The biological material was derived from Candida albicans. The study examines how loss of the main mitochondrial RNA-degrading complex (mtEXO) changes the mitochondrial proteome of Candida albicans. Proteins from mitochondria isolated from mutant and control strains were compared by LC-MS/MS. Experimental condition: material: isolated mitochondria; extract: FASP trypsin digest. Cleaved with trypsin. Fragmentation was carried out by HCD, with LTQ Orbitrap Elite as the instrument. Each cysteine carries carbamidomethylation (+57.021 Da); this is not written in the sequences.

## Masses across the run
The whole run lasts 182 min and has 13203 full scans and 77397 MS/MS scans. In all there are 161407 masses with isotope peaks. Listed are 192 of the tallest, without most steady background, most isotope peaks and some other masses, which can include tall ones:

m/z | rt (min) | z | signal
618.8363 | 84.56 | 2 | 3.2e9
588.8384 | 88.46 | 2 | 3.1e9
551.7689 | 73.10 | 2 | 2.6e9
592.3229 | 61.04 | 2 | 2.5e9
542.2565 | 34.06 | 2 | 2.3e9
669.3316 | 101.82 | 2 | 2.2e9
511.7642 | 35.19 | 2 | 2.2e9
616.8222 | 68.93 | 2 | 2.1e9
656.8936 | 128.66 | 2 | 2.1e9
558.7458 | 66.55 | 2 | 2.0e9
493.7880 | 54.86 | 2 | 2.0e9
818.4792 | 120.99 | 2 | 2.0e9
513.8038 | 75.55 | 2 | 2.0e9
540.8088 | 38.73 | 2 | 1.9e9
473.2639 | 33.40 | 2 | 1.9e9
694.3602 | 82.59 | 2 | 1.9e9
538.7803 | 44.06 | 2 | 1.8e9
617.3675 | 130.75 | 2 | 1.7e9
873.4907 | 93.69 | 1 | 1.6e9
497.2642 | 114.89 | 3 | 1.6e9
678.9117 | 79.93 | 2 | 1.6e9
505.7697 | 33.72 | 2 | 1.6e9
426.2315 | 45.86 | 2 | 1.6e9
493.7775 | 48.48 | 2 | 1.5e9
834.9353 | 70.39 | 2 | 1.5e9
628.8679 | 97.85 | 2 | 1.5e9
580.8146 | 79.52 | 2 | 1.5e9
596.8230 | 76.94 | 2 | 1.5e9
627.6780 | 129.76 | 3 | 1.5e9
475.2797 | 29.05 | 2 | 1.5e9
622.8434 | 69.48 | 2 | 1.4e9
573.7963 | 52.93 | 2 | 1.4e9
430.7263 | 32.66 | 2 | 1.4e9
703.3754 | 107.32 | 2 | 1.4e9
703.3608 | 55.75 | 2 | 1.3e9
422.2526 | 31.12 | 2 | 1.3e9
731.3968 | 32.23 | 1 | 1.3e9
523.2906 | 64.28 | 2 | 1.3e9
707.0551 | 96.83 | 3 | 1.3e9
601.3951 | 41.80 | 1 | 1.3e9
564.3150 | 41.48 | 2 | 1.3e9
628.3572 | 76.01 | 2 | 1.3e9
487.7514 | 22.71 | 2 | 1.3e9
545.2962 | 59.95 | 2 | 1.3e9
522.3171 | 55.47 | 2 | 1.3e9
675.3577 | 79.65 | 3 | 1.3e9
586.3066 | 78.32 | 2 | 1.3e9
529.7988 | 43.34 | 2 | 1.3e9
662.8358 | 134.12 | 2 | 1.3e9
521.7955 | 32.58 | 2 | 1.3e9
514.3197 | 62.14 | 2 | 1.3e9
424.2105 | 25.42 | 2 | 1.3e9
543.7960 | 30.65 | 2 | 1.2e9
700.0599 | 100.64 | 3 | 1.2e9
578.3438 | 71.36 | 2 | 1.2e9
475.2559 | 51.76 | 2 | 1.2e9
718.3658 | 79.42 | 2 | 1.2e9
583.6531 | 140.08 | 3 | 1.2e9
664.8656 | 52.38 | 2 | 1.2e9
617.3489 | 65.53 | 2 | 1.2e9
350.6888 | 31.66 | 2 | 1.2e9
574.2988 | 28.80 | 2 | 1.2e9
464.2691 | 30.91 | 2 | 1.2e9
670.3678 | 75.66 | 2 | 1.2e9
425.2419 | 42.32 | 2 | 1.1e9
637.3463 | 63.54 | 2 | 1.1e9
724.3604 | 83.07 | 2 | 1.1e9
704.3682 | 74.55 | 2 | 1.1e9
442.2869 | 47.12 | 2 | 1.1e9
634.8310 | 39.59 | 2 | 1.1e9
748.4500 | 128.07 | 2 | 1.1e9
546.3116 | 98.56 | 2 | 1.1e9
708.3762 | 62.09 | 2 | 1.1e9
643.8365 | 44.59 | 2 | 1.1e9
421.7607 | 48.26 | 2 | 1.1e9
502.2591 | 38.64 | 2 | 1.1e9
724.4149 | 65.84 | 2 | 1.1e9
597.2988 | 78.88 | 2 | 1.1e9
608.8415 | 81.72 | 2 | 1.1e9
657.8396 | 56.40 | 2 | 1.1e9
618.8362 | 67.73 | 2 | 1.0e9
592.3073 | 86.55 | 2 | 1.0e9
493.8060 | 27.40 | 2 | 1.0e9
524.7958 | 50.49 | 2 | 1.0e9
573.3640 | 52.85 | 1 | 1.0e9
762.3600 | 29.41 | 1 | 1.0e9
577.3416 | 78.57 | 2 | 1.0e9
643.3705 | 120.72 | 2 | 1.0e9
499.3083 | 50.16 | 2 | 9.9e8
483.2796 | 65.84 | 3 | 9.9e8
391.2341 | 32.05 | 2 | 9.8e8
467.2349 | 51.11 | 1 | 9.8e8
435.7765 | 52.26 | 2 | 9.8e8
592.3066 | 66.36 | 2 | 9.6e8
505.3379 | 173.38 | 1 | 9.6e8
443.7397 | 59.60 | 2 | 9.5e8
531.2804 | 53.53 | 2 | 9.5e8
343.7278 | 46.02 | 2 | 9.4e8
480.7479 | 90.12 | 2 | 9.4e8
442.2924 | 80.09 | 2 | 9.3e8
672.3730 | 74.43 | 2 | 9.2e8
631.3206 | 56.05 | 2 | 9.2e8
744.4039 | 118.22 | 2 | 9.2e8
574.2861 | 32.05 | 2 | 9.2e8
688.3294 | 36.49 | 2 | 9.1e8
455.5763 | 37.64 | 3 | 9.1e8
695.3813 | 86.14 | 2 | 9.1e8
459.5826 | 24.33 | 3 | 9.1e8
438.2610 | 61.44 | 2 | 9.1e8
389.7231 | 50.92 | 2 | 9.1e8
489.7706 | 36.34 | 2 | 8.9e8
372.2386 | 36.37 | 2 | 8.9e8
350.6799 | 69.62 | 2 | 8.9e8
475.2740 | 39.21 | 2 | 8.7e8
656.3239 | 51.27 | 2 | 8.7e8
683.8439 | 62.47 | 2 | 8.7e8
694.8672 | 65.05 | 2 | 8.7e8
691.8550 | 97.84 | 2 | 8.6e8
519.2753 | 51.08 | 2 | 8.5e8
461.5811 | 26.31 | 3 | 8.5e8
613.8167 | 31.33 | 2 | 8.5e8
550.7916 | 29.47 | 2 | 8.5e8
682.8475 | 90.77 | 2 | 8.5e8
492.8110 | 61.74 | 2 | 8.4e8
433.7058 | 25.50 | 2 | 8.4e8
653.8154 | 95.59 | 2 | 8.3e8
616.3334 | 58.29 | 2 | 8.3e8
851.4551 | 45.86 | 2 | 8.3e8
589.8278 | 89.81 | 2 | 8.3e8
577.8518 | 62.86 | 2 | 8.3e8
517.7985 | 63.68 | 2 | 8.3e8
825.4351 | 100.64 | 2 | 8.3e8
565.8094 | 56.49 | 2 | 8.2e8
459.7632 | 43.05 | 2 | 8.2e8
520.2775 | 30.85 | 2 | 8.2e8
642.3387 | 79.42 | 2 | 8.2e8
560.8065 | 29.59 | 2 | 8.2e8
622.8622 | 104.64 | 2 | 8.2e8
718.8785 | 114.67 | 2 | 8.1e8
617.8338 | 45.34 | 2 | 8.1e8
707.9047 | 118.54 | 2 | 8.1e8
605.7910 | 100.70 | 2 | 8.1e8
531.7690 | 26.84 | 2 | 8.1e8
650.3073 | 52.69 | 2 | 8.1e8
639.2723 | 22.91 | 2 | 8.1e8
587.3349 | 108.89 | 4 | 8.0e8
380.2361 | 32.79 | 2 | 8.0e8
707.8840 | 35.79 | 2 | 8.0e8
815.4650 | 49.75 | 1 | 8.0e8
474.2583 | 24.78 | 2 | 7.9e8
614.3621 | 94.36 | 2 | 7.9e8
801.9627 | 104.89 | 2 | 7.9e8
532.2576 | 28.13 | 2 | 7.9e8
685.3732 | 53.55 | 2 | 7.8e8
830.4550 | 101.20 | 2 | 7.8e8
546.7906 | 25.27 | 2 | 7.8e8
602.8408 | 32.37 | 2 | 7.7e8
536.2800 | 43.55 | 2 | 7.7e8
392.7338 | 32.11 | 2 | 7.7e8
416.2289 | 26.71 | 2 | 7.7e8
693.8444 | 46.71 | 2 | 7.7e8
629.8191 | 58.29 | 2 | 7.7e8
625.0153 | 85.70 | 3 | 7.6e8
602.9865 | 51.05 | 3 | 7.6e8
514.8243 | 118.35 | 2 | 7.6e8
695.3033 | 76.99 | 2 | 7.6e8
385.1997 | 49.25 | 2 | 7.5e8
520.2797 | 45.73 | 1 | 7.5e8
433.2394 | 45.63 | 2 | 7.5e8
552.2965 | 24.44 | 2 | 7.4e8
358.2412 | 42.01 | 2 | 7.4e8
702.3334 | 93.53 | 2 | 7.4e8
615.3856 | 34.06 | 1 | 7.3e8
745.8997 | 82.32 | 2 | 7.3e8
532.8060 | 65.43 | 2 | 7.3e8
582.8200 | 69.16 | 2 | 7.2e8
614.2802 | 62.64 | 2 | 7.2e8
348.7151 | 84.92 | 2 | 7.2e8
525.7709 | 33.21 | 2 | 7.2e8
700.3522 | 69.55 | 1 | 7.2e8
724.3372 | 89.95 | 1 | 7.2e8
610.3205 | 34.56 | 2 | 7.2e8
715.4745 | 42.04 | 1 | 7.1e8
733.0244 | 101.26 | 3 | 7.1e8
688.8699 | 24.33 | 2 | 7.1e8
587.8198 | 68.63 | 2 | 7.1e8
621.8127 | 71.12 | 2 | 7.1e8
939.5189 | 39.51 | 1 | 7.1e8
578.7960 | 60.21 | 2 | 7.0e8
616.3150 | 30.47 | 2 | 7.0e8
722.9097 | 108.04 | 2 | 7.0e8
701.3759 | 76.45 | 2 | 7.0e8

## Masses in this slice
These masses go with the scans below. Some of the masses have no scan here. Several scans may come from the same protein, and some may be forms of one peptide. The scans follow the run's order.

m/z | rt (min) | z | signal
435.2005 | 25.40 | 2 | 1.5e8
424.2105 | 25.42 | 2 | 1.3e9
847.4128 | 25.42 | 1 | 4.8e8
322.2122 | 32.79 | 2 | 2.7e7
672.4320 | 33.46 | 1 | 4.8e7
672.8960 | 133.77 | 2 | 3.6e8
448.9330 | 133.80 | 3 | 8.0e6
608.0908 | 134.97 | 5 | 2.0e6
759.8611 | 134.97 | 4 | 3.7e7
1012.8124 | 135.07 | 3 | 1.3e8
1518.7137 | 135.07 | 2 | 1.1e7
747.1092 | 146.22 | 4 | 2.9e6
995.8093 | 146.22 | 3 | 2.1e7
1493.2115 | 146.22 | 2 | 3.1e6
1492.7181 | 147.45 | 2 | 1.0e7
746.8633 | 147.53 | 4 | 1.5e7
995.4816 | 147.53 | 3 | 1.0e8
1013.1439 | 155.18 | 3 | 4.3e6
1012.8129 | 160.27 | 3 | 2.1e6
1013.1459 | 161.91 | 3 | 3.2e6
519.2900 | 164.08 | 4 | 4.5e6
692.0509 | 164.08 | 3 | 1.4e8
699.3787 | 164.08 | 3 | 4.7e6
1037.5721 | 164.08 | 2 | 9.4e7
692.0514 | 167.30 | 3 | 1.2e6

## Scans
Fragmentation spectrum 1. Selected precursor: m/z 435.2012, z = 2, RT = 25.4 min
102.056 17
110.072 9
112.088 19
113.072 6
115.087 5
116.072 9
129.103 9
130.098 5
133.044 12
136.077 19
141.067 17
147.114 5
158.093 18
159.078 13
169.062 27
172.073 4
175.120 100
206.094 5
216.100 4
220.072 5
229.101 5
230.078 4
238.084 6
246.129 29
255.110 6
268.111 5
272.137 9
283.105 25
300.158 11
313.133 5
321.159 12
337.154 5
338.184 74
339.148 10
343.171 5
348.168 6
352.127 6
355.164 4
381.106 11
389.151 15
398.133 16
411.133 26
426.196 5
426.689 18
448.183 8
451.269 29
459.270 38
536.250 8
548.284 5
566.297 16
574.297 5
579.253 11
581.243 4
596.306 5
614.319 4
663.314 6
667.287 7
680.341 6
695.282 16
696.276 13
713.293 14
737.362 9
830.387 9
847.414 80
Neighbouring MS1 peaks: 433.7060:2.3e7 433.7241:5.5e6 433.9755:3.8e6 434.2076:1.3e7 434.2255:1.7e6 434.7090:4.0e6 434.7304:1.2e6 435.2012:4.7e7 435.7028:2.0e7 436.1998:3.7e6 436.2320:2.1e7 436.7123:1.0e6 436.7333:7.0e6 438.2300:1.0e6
First choice: CIDVANR, carrying a sodium ion in place of a proton (+21.982 Da) at an undetermined site
Confidence in the match: leaning
From: Aldehyde dehydrogenase (NAD(P)(+)) (ALD5, A0A1D8PGT5), if the peptide is right
Identified fragments:
112.09: immonium R-NH3
133.04: a1
158.09: y1-NH3
175.12: y1
246.13: a2
272.14: y2-NH3
343.17: y3-NH3
411.13: b3
426.20: parent-H2O(2+)
426.69: parent-NH3(2+)
459.27: y4
579.25: y5-NH3
581.24: b5
667.29: a6
695.28: b6

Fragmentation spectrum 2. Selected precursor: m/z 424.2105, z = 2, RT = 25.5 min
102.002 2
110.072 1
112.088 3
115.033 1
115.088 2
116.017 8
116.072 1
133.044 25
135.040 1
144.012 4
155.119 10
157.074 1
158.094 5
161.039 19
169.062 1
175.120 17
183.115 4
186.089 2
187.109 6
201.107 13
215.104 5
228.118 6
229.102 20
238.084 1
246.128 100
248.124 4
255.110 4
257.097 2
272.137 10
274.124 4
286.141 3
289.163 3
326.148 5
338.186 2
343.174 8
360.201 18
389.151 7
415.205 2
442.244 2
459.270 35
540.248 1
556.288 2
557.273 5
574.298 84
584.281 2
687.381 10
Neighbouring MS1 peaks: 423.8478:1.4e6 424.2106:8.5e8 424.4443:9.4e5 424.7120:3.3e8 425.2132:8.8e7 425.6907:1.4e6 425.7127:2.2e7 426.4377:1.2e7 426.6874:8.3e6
First choice: CIDVANR
Confidence in the match: confident
From: Aldehyde dehydrogenase (NAD(P)(+)) (ALD5, A0A1D8PGT5)
Identified fragments:
112.09: immonium R-NH3
133.04: a1
158.09: y1-NH3
175.12: y1
186.09: internal-AN
187.11: internal-DV-CO
215.10: internal-DV
246.13: a2
272.14: y2-NH3
274.12: b2
286.14: internal-DVA
289.16: y2
343.17: y3-NH3
360.20: y3
389.15: b3
415.21: parent-H2O(2+)
442.24: y4-NH3
459.27: y4
556.29: y5-H2O
557.27: y5-NH3
574.30: y5
687.38: y6

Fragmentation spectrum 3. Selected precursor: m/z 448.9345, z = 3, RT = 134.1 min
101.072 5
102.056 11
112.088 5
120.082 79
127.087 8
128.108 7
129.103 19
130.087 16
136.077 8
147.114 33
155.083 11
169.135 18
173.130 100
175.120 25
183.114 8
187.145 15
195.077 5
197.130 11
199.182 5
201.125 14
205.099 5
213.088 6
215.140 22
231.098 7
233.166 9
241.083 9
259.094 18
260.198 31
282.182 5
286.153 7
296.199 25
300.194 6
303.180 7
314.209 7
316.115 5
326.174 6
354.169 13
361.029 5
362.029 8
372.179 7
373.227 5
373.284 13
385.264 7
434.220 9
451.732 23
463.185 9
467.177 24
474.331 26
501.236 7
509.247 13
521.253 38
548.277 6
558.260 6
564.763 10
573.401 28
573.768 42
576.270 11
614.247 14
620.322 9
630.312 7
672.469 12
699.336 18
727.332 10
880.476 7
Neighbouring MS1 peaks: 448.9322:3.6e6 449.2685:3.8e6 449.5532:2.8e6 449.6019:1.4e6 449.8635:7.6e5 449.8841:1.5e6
First choice: EEIFGPVVTLIK
Confidence in the match: confident
From: Aldehyde dehydrogenase (NAD(P)(+)) (ALD5, A0A1D8PGT5)
Identified fragments:
102.06: a1
120.08: immonium F
129.10: y1-H2O
130.09: y1-NH3
147.11: y1
187.15: y3(2+)
231.10: a2
241.08: b2-H2O
259.09: b2
260.20: y2
282.18: internal-VVT-H2O
296.20: internal-PVV
300.19: internal-VVT
314.21: internal-VTL
354.17: b3-H2O
372.18: b3
373.28: y3
385.26: y7(2+)
474.33: y4
501.24: b4-H2O
548.28: a5
558.26: b5-H2O
573.40: y5
576.27: b5
672.47: y6

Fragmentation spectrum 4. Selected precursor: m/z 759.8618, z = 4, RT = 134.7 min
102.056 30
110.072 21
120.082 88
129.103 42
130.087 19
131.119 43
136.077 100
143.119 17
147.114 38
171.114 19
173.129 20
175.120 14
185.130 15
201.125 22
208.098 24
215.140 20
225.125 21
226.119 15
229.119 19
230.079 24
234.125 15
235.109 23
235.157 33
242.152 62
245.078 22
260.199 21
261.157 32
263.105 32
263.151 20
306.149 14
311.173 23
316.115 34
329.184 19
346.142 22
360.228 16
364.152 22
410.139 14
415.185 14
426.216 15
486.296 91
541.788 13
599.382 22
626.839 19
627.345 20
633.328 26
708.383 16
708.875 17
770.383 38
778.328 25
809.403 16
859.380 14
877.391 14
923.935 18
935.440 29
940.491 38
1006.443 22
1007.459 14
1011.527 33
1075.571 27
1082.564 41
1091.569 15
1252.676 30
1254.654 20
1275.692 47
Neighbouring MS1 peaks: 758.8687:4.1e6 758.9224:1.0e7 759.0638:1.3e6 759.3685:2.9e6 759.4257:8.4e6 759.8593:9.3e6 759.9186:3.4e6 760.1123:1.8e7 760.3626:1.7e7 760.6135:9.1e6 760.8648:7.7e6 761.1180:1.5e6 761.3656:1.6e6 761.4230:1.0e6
First choice: FDTVDEAVELANDSDYGLAAGIHSADVNK
Confidence in the match: confident
From: Aldehyde dehydrogenase (NAD(P)(+)) (ALD5, A0A1D8PGT5)
Identified fragments:
102.06: immonium E
110.07: immonium H
120.08: immonium F
129.10: y1-H2O
130.09: y1-NH3
136.08: immonium Y
143.12: internal-AV-CO
147.11: y1
171.11: internal-AV
173.13: internal-TV-CO
185.13: internal-LA
201.13: internal-TV
229.12: internal-VE
230.08: internal-ND
235.11: a2
245.08: internal-DE
261.16: y2
263.11: b2
316.12: internal-DEA
346.14: b3-H2O
360.23: y3
364.15: b3
415.19: internal-VDEA
541.79: y11(2+)
626.84: y13(2+)
627.35: y13(2+)+i
633.33: y6
770.38: y7
778.33: b7
809.40: y16(2+)
859.38: b8-H2O
877.39: b8
923.94: y18(2+)
940.49: y9
1006.44: b9
1011.53: y10
1082.56: y11
1252.68: y13
Another precursor seems to contribute: IQSIDDFVLPELK/2 at m/z 758.92, with b2 242.15, y2 260.20, b3 329.18, y4 486.30, y5 599.38, y9 1075.57, y11 1275.69

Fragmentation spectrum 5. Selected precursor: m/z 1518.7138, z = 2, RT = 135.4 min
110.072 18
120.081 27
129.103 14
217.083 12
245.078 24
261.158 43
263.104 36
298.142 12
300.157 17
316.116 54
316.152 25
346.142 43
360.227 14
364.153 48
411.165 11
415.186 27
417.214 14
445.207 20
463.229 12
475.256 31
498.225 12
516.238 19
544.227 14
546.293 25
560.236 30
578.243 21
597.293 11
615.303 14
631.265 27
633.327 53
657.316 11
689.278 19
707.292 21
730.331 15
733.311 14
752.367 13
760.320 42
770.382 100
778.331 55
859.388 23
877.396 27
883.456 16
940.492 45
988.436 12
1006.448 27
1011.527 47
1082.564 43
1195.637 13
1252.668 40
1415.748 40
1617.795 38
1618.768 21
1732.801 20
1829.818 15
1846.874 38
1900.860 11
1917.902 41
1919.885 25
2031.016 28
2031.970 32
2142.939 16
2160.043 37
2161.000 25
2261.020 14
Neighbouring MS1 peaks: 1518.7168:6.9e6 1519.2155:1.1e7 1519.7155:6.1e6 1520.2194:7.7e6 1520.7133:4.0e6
Same neutral mass as scan 4, in a different charge state. Recurring here: that scan's y2, y3, y6, y7, y9, y10, y11 and y13.
First choice: FDTVDEAVELANDSDYGLAAGIHSADVNK
Confidence in the match: confident
From: Aldehyde dehydrogenase (NAD(P)(+)) (ALD5, A0A1D8PGT5)
Identified fragments:
110.07: immonium H
120.08: immonium F
129.10: y1-H2O
217.08: internal-DT
245.08: internal-DE
261.16: y2
263.10: b2
298.14: internal-DTV-H2O
300.16: internal-EAV
316.12: internal-DEA
316.15: internal-DTV
346.14: b3-H2O
360.23: y3
364.15: b3
411.17: internal-HSAD
415.19: internal-VDEA
445.21: b4-H2O
463.23: b4
475.26: y4
546.29: y5
560.24: b5-H2O
578.24: b5
615.30: y6-H2O
633.33: y6
689.28: b6-H2O
707.29: b6
752.37: y7-H2O
760.32: b7-H2O
770.38: y7
778.33: b7
859.39: b8-H2O
877.40: b8
883.46: y8
940.49: y9
988.44: b9-H2O
1006.45: b9
1011.53: y10
1082.56: y11
1195.64: y12
1252.67: y13
1415.75: y14
1617.80: y16
1732.80: y17
1829.82: y18-NH3
1846.87: y18
1900.86: y19-NH3
1917.90: y19
2031.02: y20
2160.04: y21

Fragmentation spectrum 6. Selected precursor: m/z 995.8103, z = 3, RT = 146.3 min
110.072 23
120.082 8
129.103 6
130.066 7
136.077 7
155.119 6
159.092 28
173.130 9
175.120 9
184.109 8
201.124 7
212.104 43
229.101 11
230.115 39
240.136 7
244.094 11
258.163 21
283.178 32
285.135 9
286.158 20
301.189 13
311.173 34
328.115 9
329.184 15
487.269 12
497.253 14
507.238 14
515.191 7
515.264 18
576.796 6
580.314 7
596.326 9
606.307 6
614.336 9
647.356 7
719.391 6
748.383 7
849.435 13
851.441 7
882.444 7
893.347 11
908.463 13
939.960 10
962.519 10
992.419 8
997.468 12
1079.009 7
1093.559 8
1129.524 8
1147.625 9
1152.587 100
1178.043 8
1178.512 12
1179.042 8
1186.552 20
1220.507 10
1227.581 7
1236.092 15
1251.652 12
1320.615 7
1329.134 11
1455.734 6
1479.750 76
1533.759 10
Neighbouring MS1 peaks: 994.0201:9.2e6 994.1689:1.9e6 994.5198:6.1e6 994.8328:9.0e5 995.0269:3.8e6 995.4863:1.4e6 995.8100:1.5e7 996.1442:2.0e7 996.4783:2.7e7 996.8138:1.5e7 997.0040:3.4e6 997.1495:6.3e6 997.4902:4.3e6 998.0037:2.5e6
First choice: AGTVWVNTYN[Deamidated]DFHPMVPFGGFSASGIGR
Confidence in the match: confident
From: Aldehyde dehydrogenase (NAD(P)(+)) (ALD5, A0A1D8PGT5)
Identified fragments:
110.07: immonium H
120.08: immonium F
136.08: immonium Y
159.09: immonium W
173.13: internal-TV-CO
175.12: y1
201.12: internal-TV
212.10: b3-H2O
229.10: internal-PM
230.12: b3
258.16: internal-VW-CO
285.14: internal-FH
286.16: internal-VW
301.19: a4
311.17: b4-H2O
329.18: b4
487.27: a5
497.25: b5-H2O
515.19: internal-N[Deamidated]DFH
515.26: b5
576.80: y12(2+)
596.33: b6-H2O
614.34: b6
647.36: y7
851.44: y9
882.44: y17(2+)
908.46: y10
939.96: y18(2+)
997.47: y19(2+)
1079.01: y20(2+)
1129.52: y21(2+)
1152.59: y12
1178.04: y22-NH3(2+)
1186.55: y22(2+)
1227.58: y23-NH3(2+)
1236.09: y23(2+)
1251.65: y13
1320.62: y24-NH3(2+)
1329.13: y24(2+)
1479.75: y15

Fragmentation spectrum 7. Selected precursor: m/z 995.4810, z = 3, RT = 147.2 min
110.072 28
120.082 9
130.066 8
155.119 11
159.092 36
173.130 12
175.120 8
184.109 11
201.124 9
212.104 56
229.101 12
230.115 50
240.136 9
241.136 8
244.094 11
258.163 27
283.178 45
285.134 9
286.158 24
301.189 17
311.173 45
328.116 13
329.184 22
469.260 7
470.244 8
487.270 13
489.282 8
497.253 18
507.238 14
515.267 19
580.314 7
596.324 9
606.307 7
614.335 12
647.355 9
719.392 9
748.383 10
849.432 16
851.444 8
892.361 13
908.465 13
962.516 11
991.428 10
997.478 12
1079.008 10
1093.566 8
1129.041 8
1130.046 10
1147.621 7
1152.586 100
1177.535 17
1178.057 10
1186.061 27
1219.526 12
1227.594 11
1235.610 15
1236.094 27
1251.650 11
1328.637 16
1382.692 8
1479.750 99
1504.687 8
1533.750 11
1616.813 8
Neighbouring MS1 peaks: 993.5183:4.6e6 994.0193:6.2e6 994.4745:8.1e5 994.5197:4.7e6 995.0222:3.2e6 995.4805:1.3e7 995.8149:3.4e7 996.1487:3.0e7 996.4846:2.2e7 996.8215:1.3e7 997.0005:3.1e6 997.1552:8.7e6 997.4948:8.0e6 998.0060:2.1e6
Relative to scan 6, the neutral mass is about 0.99 Da lighter. Recurring here: that scan's b6, y1, y7, y9, y10, y12, y13 and y15. Moved by the same mass, divided by the ion's charge: that scan's y21(2+) to 1129.04, y22(2+) to 1186.06, y23(2+) to 1235.61, y24(2+) to 1328.64.
First choice: AGTVWVNTYNDFHPMVPFGGFSASGIGR
Confidence in the match: confident
From: Aldehyde dehydrogenase (NAD(P)(+)) (ALD5, A0A1D8PGT5)
Identified fragments:
110.07: immonium H
120.08: immonium F
159.09: immonium W
173.13: internal-TV-CO
175.12: y1
201.12: internal-TV
212.10: b3-H2O
229.10: internal-PM
230.12: b3
258.16: internal-VW-CO
285.13: internal-FH
286.16: internal-VW
301.19: a4
311.17: b4-H2O
329.18: b4
487.27: a5
489.28: y5
497.25: b5-H2O
515.27: b5
596.32: b6-H2O
614.34: b6
647.36: y7
851.44: y9
908.47: y10
1129.04: y21(2+)
1152.59: y12
1177.54: y22-NH3(2+)
1186.06: y22(2+)
1235.61: y23(2+)
1251.65: y13
1328.64: y24(2+)
1382.69: y14
1479.75: y15
1616.81: y16

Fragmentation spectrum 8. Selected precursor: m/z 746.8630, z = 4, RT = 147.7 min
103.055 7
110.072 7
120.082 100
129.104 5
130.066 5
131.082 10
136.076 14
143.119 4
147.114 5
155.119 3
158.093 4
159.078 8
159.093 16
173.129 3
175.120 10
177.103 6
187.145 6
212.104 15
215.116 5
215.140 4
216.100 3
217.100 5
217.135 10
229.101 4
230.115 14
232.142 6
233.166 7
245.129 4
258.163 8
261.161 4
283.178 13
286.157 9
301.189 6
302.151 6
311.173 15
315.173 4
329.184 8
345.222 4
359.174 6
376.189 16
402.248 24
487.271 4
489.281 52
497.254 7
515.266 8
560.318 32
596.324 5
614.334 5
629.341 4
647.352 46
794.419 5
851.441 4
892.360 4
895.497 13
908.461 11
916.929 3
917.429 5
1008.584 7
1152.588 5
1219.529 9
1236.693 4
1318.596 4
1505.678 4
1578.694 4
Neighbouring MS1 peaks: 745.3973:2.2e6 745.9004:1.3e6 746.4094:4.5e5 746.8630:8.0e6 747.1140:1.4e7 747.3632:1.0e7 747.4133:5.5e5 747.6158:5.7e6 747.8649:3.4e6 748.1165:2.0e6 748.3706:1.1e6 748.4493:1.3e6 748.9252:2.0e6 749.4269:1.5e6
The same neutral mass as scan 7, at another charge. Shared peaks include that scan's b5, b6, y1, y5, y7, y9, y10 and y12.
First choice: AGTVWVNTYNDFHPMVPFGGFSASGIGR
Confidence in the match: confident
From: Aldehyde dehydrogenase (NAD(P)(+)) (ALD5, A0A1D8PGT5)
Identified fragments:
110.07: immonium H
120.08: immonium F
131.08: internal-GT-CO
136.08: immonium Y
158.09: y1-NH3
159.08: internal-GT
159.09: immonium W
175.12: y1
212.10: b3-H2O
215.12: y2-NH3
216.10: internal-NT
217.14: internal-PF-CO
229.10: internal-PM
230.12: b3
232.14: y2
245.13: internal-PF
258.16: internal-VW-CO
286.16: internal-VW
301.19: a4
302.15: internal-PFG
311.17: b4-H2O
315.17: y7-H2O(2+)
329.18: b4
359.17: internal-PFGG
402.25: y4
487.27: a5
489.28: y5
497.25: b5-H2O
515.27: b5
560.32: y6
596.32: b6-H2O
614.33: b6
629.34: y7-H2O
647.35: y7
794.42: y8
851.44: y9
908.46: y10
916.93: b16(2+)
917.43: b16(2+)+i
1152.59: y12
1505.68: b13

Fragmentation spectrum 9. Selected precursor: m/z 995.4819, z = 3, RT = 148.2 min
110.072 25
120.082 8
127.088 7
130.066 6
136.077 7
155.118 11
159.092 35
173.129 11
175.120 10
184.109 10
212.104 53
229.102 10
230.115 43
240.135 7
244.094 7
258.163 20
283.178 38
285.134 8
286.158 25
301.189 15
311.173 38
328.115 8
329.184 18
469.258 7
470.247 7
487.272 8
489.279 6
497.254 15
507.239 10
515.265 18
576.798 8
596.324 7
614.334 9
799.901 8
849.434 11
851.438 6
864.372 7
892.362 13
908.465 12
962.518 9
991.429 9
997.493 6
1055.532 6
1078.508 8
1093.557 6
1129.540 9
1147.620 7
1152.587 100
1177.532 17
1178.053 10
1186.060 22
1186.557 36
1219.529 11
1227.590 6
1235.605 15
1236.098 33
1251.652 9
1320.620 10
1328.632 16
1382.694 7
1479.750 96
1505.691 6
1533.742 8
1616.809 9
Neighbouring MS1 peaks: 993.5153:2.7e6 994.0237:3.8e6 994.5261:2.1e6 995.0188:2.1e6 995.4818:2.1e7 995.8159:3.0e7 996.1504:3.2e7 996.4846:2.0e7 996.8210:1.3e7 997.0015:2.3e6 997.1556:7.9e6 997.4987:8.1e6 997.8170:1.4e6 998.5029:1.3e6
Same neutral mass as scan 8, at another charge and at about the same time. The peaks in common include that scan's b5, b6, b13, y1, y5, y9, y10 and y12.
First choice: AGTVWVNTYNDFHPMVPFGGFSASGIGR
Confidence in the match: confident
From: Aldehyde dehydrogenase (NAD(P)(+)) (ALD5, A0A1D8PGT5)
Identified fragments:
110.07: immonium H
120.08: immonium F
136.08: immonium Y
159.09: immonium W
175.12: y1
212.10: b3-H2O
229.10: internal-PM
230.12: b3
258.16: internal-VW-CO
285.13: internal-FH
286.16: internal-VW
301.19: a4
311.17: b4-H2O
329.18: b4
487.27: a5
489.28: y5
497.25: b5-H2O
515.27: b5
576.80: y12(2+)
596.32: b6-H2O
614.33: b6
799.90: y16-H2O(2+)
851.44: y9
908.47: y10
1055.53: y11
1078.51: y20(2+)
1152.59: y12
1177.53: y22-NH3(2+)
1186.06: y22(2+)
1186.56: y22(2+)+i
1251.65: y13
1320.62: b25(2+)
1328.63: y24(2+)
1382.69: y14
1479.75: y15
1505.69: b13
1616.81: y16

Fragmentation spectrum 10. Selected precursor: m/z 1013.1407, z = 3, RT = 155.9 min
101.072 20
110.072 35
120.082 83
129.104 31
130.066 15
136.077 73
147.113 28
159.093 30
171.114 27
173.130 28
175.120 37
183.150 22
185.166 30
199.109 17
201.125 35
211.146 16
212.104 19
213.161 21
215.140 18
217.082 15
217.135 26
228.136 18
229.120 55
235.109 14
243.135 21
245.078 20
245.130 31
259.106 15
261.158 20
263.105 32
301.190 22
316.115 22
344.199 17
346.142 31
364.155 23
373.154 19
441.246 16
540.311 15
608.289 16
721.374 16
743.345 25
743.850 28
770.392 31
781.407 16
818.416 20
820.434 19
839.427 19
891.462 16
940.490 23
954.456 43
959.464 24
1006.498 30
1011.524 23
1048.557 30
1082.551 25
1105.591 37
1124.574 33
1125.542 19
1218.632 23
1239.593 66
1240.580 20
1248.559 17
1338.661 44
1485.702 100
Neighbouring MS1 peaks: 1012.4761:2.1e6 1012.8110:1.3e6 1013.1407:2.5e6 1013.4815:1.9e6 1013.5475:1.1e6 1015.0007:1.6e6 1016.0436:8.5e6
First choice: FDTVDEAVELAN[Deamidated]DSDYGLAAGIHSADVNK
Confidence in the match: doubtful
Alternatives: FDTVDEAVELANDSDYGLAAGIHSADVNK as its M+1 isotope (doubtful)
The extra dalton could be deamidation or an isotope peak.
From: Aldehyde dehydrogenase (NAD(P)(+)) (ALD5, A0A1D8PGT5), if the peptide is right
Identified fragments under the best match:
110.07: immonium H
120.08: immonium F
129.10: y1-H2O
136.08: immonium Y
147.11: y1
229.12: y4-H2O(2+)
235.11: a2
261.16: y2
263.11: b2
316.12: internal-DEA
346.14: b3-H2O
364.16: b3
770.39: y7
940.49: y9
1011.52: y10
1082.55: y11

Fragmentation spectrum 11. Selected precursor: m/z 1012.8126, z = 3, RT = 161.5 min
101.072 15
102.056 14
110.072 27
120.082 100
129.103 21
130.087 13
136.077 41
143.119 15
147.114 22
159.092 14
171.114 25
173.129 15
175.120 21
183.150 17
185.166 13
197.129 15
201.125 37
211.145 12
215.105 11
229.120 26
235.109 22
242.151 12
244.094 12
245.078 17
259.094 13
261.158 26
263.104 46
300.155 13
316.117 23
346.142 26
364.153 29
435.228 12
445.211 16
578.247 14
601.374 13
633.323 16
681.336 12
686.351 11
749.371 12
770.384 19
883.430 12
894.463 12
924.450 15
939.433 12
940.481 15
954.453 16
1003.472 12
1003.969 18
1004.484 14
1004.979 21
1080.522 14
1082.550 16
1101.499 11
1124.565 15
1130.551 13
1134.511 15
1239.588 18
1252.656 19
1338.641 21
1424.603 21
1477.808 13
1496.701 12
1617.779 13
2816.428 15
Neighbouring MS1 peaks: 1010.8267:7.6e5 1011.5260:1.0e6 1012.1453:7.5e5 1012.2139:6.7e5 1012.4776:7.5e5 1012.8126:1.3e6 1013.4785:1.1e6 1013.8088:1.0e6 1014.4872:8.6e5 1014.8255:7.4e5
Same neutral mass as scan 4, in a different charge state, but 27 min later. The peaks in common include that scan's b3, y1, y2, y6, y7, y9, y11 and y13.
First choice: FDTVDEAVELANDSDYGLAAGIHSADVNK
Confidence in the match: fairly confident
From: Aldehyde dehydrogenase (NAD(P)(+)) (ALD5, A0A1D8PGT5)
Identified fragments:
102.06: immonium E
110.07: immonium H
120.08: immonium F
129.10: y1-H2O
130.09: y1-NH3
136.08: immonium Y
143.12: internal-AV-CO
147.11: y1
171.11: internal-AV
173.13: internal-TV-CO
201.13: internal-TV
215.11: internal-VD
229.12: internal-VE
235.11: a2
242.15: internal-GLA
245.08: internal-DE
261.16: y2
263.10: b2
300.16: internal-EAV
316.12: internal-DEA
346.14: b3-H2O
364.15: b3
445.21: b4-H2O
578.25: b5
633.32: y6
770.38: y7
940.48: y9
1080.52: y21(2+)
1082.55: y11
1101.50: b10-H2O
1252.66: y13
1617.78: y16

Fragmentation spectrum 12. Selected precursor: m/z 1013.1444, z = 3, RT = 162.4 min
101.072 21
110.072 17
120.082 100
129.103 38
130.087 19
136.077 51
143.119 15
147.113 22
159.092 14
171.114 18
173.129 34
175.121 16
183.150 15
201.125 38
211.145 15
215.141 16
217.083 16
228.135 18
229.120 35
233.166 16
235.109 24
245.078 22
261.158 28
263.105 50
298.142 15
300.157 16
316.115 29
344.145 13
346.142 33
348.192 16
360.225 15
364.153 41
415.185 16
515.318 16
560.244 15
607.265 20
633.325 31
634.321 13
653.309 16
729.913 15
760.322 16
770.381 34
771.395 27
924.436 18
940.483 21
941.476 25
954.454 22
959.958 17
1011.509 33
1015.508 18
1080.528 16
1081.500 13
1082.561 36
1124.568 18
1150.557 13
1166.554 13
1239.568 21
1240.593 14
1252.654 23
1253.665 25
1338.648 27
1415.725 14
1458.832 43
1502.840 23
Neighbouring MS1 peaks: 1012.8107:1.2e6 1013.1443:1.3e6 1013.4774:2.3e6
First choice: FDTVDEAVELANDSDYGLAAGIHSADVNK as its M+1 isotope
Confidence in the match: leaning
Alternatives: FDTVDEAVELAN[Deamidated]DSDYGLAAGIHSADVNK (doubtful)
The extra dalton could be deamidation or an isotope peak.
From: Aldehyde dehydrogenase (NAD(P)(+)) (ALD5, A0A1D8PGT5)
Identified fragments under the best match:
110.07: immonium H
120.08: immonium F
129.10: y1-H2O
130.09: y1-NH3
136.08: immonium Y
143.12: internal-AV-CO
147.11: y1
171.11: internal-AV
173.13: internal-TV-CO
201.13: internal-TV
217.08: internal-DT
229.12: y4-H2O(2+)
235.11: a2
245.08: internal-DE
261.16: y2
263.11: b2
300.16: internal-EAV
316.12: internal-DEA
344.15: internal-VDE
346.14: b3-H2O
360.23: y3
364.15: b3
415.19: internal-VDEA
560.24: b5-H2O
633.33: y6
760.32: b7-H2O
770.38: y7
940.48: y9
1011.51: y10
1080.53: y21(2+)
1082.56: y11
1252.65: y13
1253.67: y13+i
1415.73: y14

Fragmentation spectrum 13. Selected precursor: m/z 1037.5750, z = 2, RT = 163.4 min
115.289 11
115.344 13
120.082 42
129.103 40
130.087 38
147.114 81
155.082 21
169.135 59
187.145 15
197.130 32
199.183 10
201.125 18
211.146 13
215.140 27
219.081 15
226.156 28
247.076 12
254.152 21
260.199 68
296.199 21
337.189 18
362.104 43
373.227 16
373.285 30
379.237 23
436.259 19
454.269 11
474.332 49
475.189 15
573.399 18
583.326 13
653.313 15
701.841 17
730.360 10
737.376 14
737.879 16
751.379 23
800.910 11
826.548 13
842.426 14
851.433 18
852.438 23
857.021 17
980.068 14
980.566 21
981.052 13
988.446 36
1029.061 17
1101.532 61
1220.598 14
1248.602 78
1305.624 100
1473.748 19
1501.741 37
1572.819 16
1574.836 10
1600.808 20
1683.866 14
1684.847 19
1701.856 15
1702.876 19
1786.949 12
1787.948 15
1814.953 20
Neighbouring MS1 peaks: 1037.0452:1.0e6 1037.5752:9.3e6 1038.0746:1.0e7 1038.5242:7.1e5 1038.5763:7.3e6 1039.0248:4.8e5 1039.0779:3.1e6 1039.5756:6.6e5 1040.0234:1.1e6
Compared with scan 3, the neutral mass is about 729.35 Da heavier. The peaks in common include scan 3's y1, y2, y3, y4 and y5. Moved by the same mass: scan 3's b2 to 988.45 (b8 here), b3 to 1101.53 (b9 here), b5 to 1305.62 (b11 here).
First choice: DMDIVREEIFGPVVTLIK
Confidence in the match: confident
From: Aldehyde dehydrogenase (NAD(P)(+)) (ALD5, A0A1D8PGT5)
Identified fragments:
120.08: immonium F
129.10: y1-H2O
130.09: y1-NH3
147.11: y1
155.08: internal-GP
169.14: internal-PV-CO
187.15: internal-TL-CO
197.13: internal-PV
201.13: internal-VT
215.14: internal-TL
219.08: a2
247.08: b2
254.15: internal-GPV
260.20: y2
296.20: internal-PVV
362.10: b3
373.29: y3
474.33: y4
475.19: b4
573.40: y5
653.31: b11(2+)
701.84: b12(2+)
730.36: b6
751.38: b13(2+)
800.91: b14(2+)
826.55: y8
842.43: b15-H2O(2+)
851.43: b15(2+)
857.02: y15(2+)
980.07: y17(2+)
980.57: y17(2+)+i
988.45: b8
1029.06: parent-NH3(2+)
1101.53: b9
1248.60: b10
1305.62: b11
1473.75: a13
1501.74: b13
1572.82: a14
1600.81: b14
1683.87: b15-H2O
1684.85: b15-NH3
1701.86: b15
1786.95: a16
1787.95: a16+i
1814.95: b16

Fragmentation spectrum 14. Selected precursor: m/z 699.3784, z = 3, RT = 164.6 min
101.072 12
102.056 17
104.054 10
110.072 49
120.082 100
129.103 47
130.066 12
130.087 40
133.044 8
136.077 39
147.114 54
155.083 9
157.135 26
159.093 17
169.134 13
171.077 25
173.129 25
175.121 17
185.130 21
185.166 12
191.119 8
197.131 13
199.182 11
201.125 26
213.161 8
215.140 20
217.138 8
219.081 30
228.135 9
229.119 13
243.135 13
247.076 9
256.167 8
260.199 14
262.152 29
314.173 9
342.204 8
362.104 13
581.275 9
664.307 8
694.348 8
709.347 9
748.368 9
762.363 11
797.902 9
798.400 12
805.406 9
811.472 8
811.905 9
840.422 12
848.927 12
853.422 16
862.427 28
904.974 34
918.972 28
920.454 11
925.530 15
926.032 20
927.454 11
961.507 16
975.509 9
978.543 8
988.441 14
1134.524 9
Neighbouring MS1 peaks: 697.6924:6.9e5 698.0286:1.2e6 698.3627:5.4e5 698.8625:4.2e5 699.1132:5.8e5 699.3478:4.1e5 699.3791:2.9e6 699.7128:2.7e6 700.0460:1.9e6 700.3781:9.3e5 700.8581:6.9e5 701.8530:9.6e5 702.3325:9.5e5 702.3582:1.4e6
Against scan 13, the neutral mass is about 21.98 Da heavier. Shared peaks include that scan's b2, b3, y1 and y2. Moved by the same mass, divided by the ion's charge: scan 13's b11(2+) to 664.31, b13(2+) to 762.36, b14(2+) to 811.91, b15(2+) to 862.43.
First choice: DMDIVREEIFGPVVTLIK with a sodium ion in place of a proton (+21.982 Da) (unlocalised)
Confidence in the match: fairly confident
From: Aldehyde dehydrogenase (NAD(P)(+)) (ALD5, A0A1D8PGT5)
Identified fragments:
102.06: immonium E
104.05: immonium M
120.08: immonium F
129.10: y1-H2O
130.09: y1-NH3
147.11: y1
219.08: a2
247.08: b2
260.20: y2
362.10: b3
664.31: b11(2+)
762.36: b13(2+)
811.47: y14(2+)
811.91: b14(2+)
853.42: b15-H2O(2+)
862.43: b15(2+)
918.97: b16(2+)
925.53: y16(2+)
926.03: y16(2+)+i
975.51: b17(2+)

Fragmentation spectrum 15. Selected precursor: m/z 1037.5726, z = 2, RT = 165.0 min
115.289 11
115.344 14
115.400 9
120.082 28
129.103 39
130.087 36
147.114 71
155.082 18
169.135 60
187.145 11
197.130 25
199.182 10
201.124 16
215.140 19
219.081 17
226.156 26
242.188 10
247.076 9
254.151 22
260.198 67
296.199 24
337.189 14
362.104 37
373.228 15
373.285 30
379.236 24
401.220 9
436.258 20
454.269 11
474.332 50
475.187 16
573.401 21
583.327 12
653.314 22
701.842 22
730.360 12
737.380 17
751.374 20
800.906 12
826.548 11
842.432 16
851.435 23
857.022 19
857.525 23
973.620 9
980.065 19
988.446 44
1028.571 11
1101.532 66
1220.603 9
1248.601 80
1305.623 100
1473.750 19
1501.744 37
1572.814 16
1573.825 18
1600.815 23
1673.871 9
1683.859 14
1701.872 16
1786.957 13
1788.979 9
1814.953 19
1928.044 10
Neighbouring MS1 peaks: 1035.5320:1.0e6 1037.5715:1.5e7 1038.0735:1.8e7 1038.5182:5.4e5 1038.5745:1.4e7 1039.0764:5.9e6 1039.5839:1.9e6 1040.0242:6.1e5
Same precursor as scan 13, but 2 min later. The peaks in common include that scan's y1, y2, y3, y4, y5, y8, y15(2+) and y17(2+).
First choice: DMDIVREEIFGPVVTLIK
Confidence in the match: confident
From: Aldehyde dehydrogenase (NAD(P)(+)) (ALD5, A0A1D8PGT5)
Identified fragments:
120.08: immonium F
129.10: y1-H2O
130.09: y1-NH3
147.11: y1
155.08: internal-GP
169.14: internal-PV-CO
187.15: internal-TL-CO
197.13: internal-PV
201.12: internal-VT
215.14: internal-TL
219.08: a2
242.19: y2-H2O
247.08: b2
254.15: internal-GPV
260.20: y2
296.20: internal-PVV
362.10: b3
373.29: y3
401.22: internal-FGPV
474.33: y4
475.19: b4
573.40: y5
653.31: b11(2+)
701.84: b12(2+)
730.36: b6
751.37: b13(2+)
800.91: b14(2+)
826.55: y8
842.43: b15-H2O(2+)
851.44: b15(2+)
857.02: y15(2+)
857.53: y15(2+)+i
973.62: y9
980.07: y17(2+)
988.45: b8
1028.57: parent-H2O(2+)
1101.53: b9
1220.60: a10
1248.60: b10
1305.62: b11
1473.75: a13
1501.74: b13
1572.81: a14
1573.83: a14+i
1600.82: b14
1673.87: a15
1683.86: b15-H2O
1701.87: b15
1786.96: a16
1814.95: b16
1928.04: b17

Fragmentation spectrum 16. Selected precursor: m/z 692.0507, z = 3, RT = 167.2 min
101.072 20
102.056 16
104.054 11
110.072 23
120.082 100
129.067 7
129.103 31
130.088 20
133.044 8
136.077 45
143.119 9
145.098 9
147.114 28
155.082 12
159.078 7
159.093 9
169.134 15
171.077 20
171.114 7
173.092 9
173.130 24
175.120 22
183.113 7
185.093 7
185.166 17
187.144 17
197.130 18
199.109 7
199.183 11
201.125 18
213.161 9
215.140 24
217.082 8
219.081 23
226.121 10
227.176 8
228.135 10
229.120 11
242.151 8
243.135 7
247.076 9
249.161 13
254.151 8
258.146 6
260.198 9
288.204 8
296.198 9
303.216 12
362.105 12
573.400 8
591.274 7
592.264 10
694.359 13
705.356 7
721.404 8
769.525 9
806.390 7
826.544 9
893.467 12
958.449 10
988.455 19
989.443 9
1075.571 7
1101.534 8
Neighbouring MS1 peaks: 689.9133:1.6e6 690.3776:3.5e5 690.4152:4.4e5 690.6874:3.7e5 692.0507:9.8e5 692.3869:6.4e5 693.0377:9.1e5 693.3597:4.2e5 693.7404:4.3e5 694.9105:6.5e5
The same neutral mass as scan 15, in a different charge state, but 2 min later. Shared peaks include that scan's b2, b3, b8, b9, y1, y2, y5 and y8.
First choice: DMDIVREEIFGPVVTLIK
Confidence in the match: confident
From: Aldehyde dehydrogenase (NAD(P)(+)) (ALD5, A0A1D8PGT5)
Identified fragments:
102.06: immonium E
104.05: immonium M
120.08: immonium F
129.10: y1-H2O
130.09: y1-NH3
147.11: y1
187.14: y3(2+)
219.08: a2
247.08: b2
254.15: internal-GPV
260.20: y2
296.20: internal-PVV
362.11: b3
573.40: y5
769.53: y7
826.54: y8
988.46: b8
1101.53: b9

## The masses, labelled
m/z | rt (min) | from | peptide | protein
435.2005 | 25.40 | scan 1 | CIDVANR plus a sodium ion in place of a proton (+21.982 Da), site not determined (uncertain) | ALD5, if the peptide is right
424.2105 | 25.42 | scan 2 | CIDVANR | ALD5
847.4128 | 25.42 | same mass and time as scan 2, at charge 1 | CIDVANR | ALD5
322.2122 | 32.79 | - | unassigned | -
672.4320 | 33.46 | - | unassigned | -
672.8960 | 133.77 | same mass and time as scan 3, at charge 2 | EEIFGPVVTLIK | ALD5
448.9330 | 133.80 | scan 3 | EEIFGPVVTLIK | ALD5
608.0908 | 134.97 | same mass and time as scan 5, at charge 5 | FDTVDEAVELANDSDYGLAAGIHSADVNK | ALD5
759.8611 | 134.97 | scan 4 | FDTVDEAVELANDSDYGLAAGIHSADVNK | ALD5
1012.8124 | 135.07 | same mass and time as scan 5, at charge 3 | FDTVDEAVELANDSDYGLAAGIHSADVNK | ALD5
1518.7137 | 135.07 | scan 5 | FDTVDEAVELANDSDYGLAAGIHSADVNK | ALD5
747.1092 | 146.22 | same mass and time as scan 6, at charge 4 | AGTVWVNTYN[Deamidated]DFHPMVPFGGFSASGIGR | ALD5
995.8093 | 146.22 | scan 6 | AGTVWVNTYN[Deamidated]DFHPMVPFGGFSASGIGR | ALD5
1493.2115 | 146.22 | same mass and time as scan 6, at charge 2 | AGTVWVNTYN[Deamidated]DFHPMVPFGGFSASGIGR | ALD5
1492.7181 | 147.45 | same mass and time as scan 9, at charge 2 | AGTVWVNTYNDFHPMVPFGGFSASGIGR | ALD5
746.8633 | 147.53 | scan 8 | AGTVWVNTYNDFHPMVPFGGFSASGIGR | ALD5
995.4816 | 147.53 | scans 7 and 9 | AGTVWVNTYNDFHPMVPFGGFSASGIGR | ALD5
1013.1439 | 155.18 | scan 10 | FDTVDEAVELAN[Deamidated]DSDYGLAAGIHSADVNK (only a guess) | ALD5, if the peptide is right
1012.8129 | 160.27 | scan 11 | FDTVDEAVELANDSDYGLAAGIHSADVNK | ALD5
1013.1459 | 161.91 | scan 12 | FDTVDEAVELANDSDYGLAAGIHSADVNK as its M+1 isotope (uncertain) | ALD5
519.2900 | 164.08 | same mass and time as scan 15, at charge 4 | DMDIVREEIFGPVVTLIK | ALD5
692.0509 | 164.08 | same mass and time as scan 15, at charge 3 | DMDIVREEIFGPVVTLIK | ALD5
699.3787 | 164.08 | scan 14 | DMDIVREEIFGPVVTLIK, carrying a sodium ion in place of a proton (+21.982 Da) at an undetermined site | ALD5
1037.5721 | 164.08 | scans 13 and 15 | DMDIVREEIFGPVVTLIK | ALD5
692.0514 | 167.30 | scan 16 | DMDIVREEIFGPVVTLIK | ALD5

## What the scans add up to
- Scans 2, 3, 4, 5, 6, 7, 8, 9, 11, 12, 13, 14, 15 and 16: 5 peptides of Aldehyde dehydrogenase (NAD(P)(+)) (ALD5, A0A1D8PGT5). These scans cover residues 392-445 and 448-475 of its 499 residues. Scans 1 and 10 may belong here too.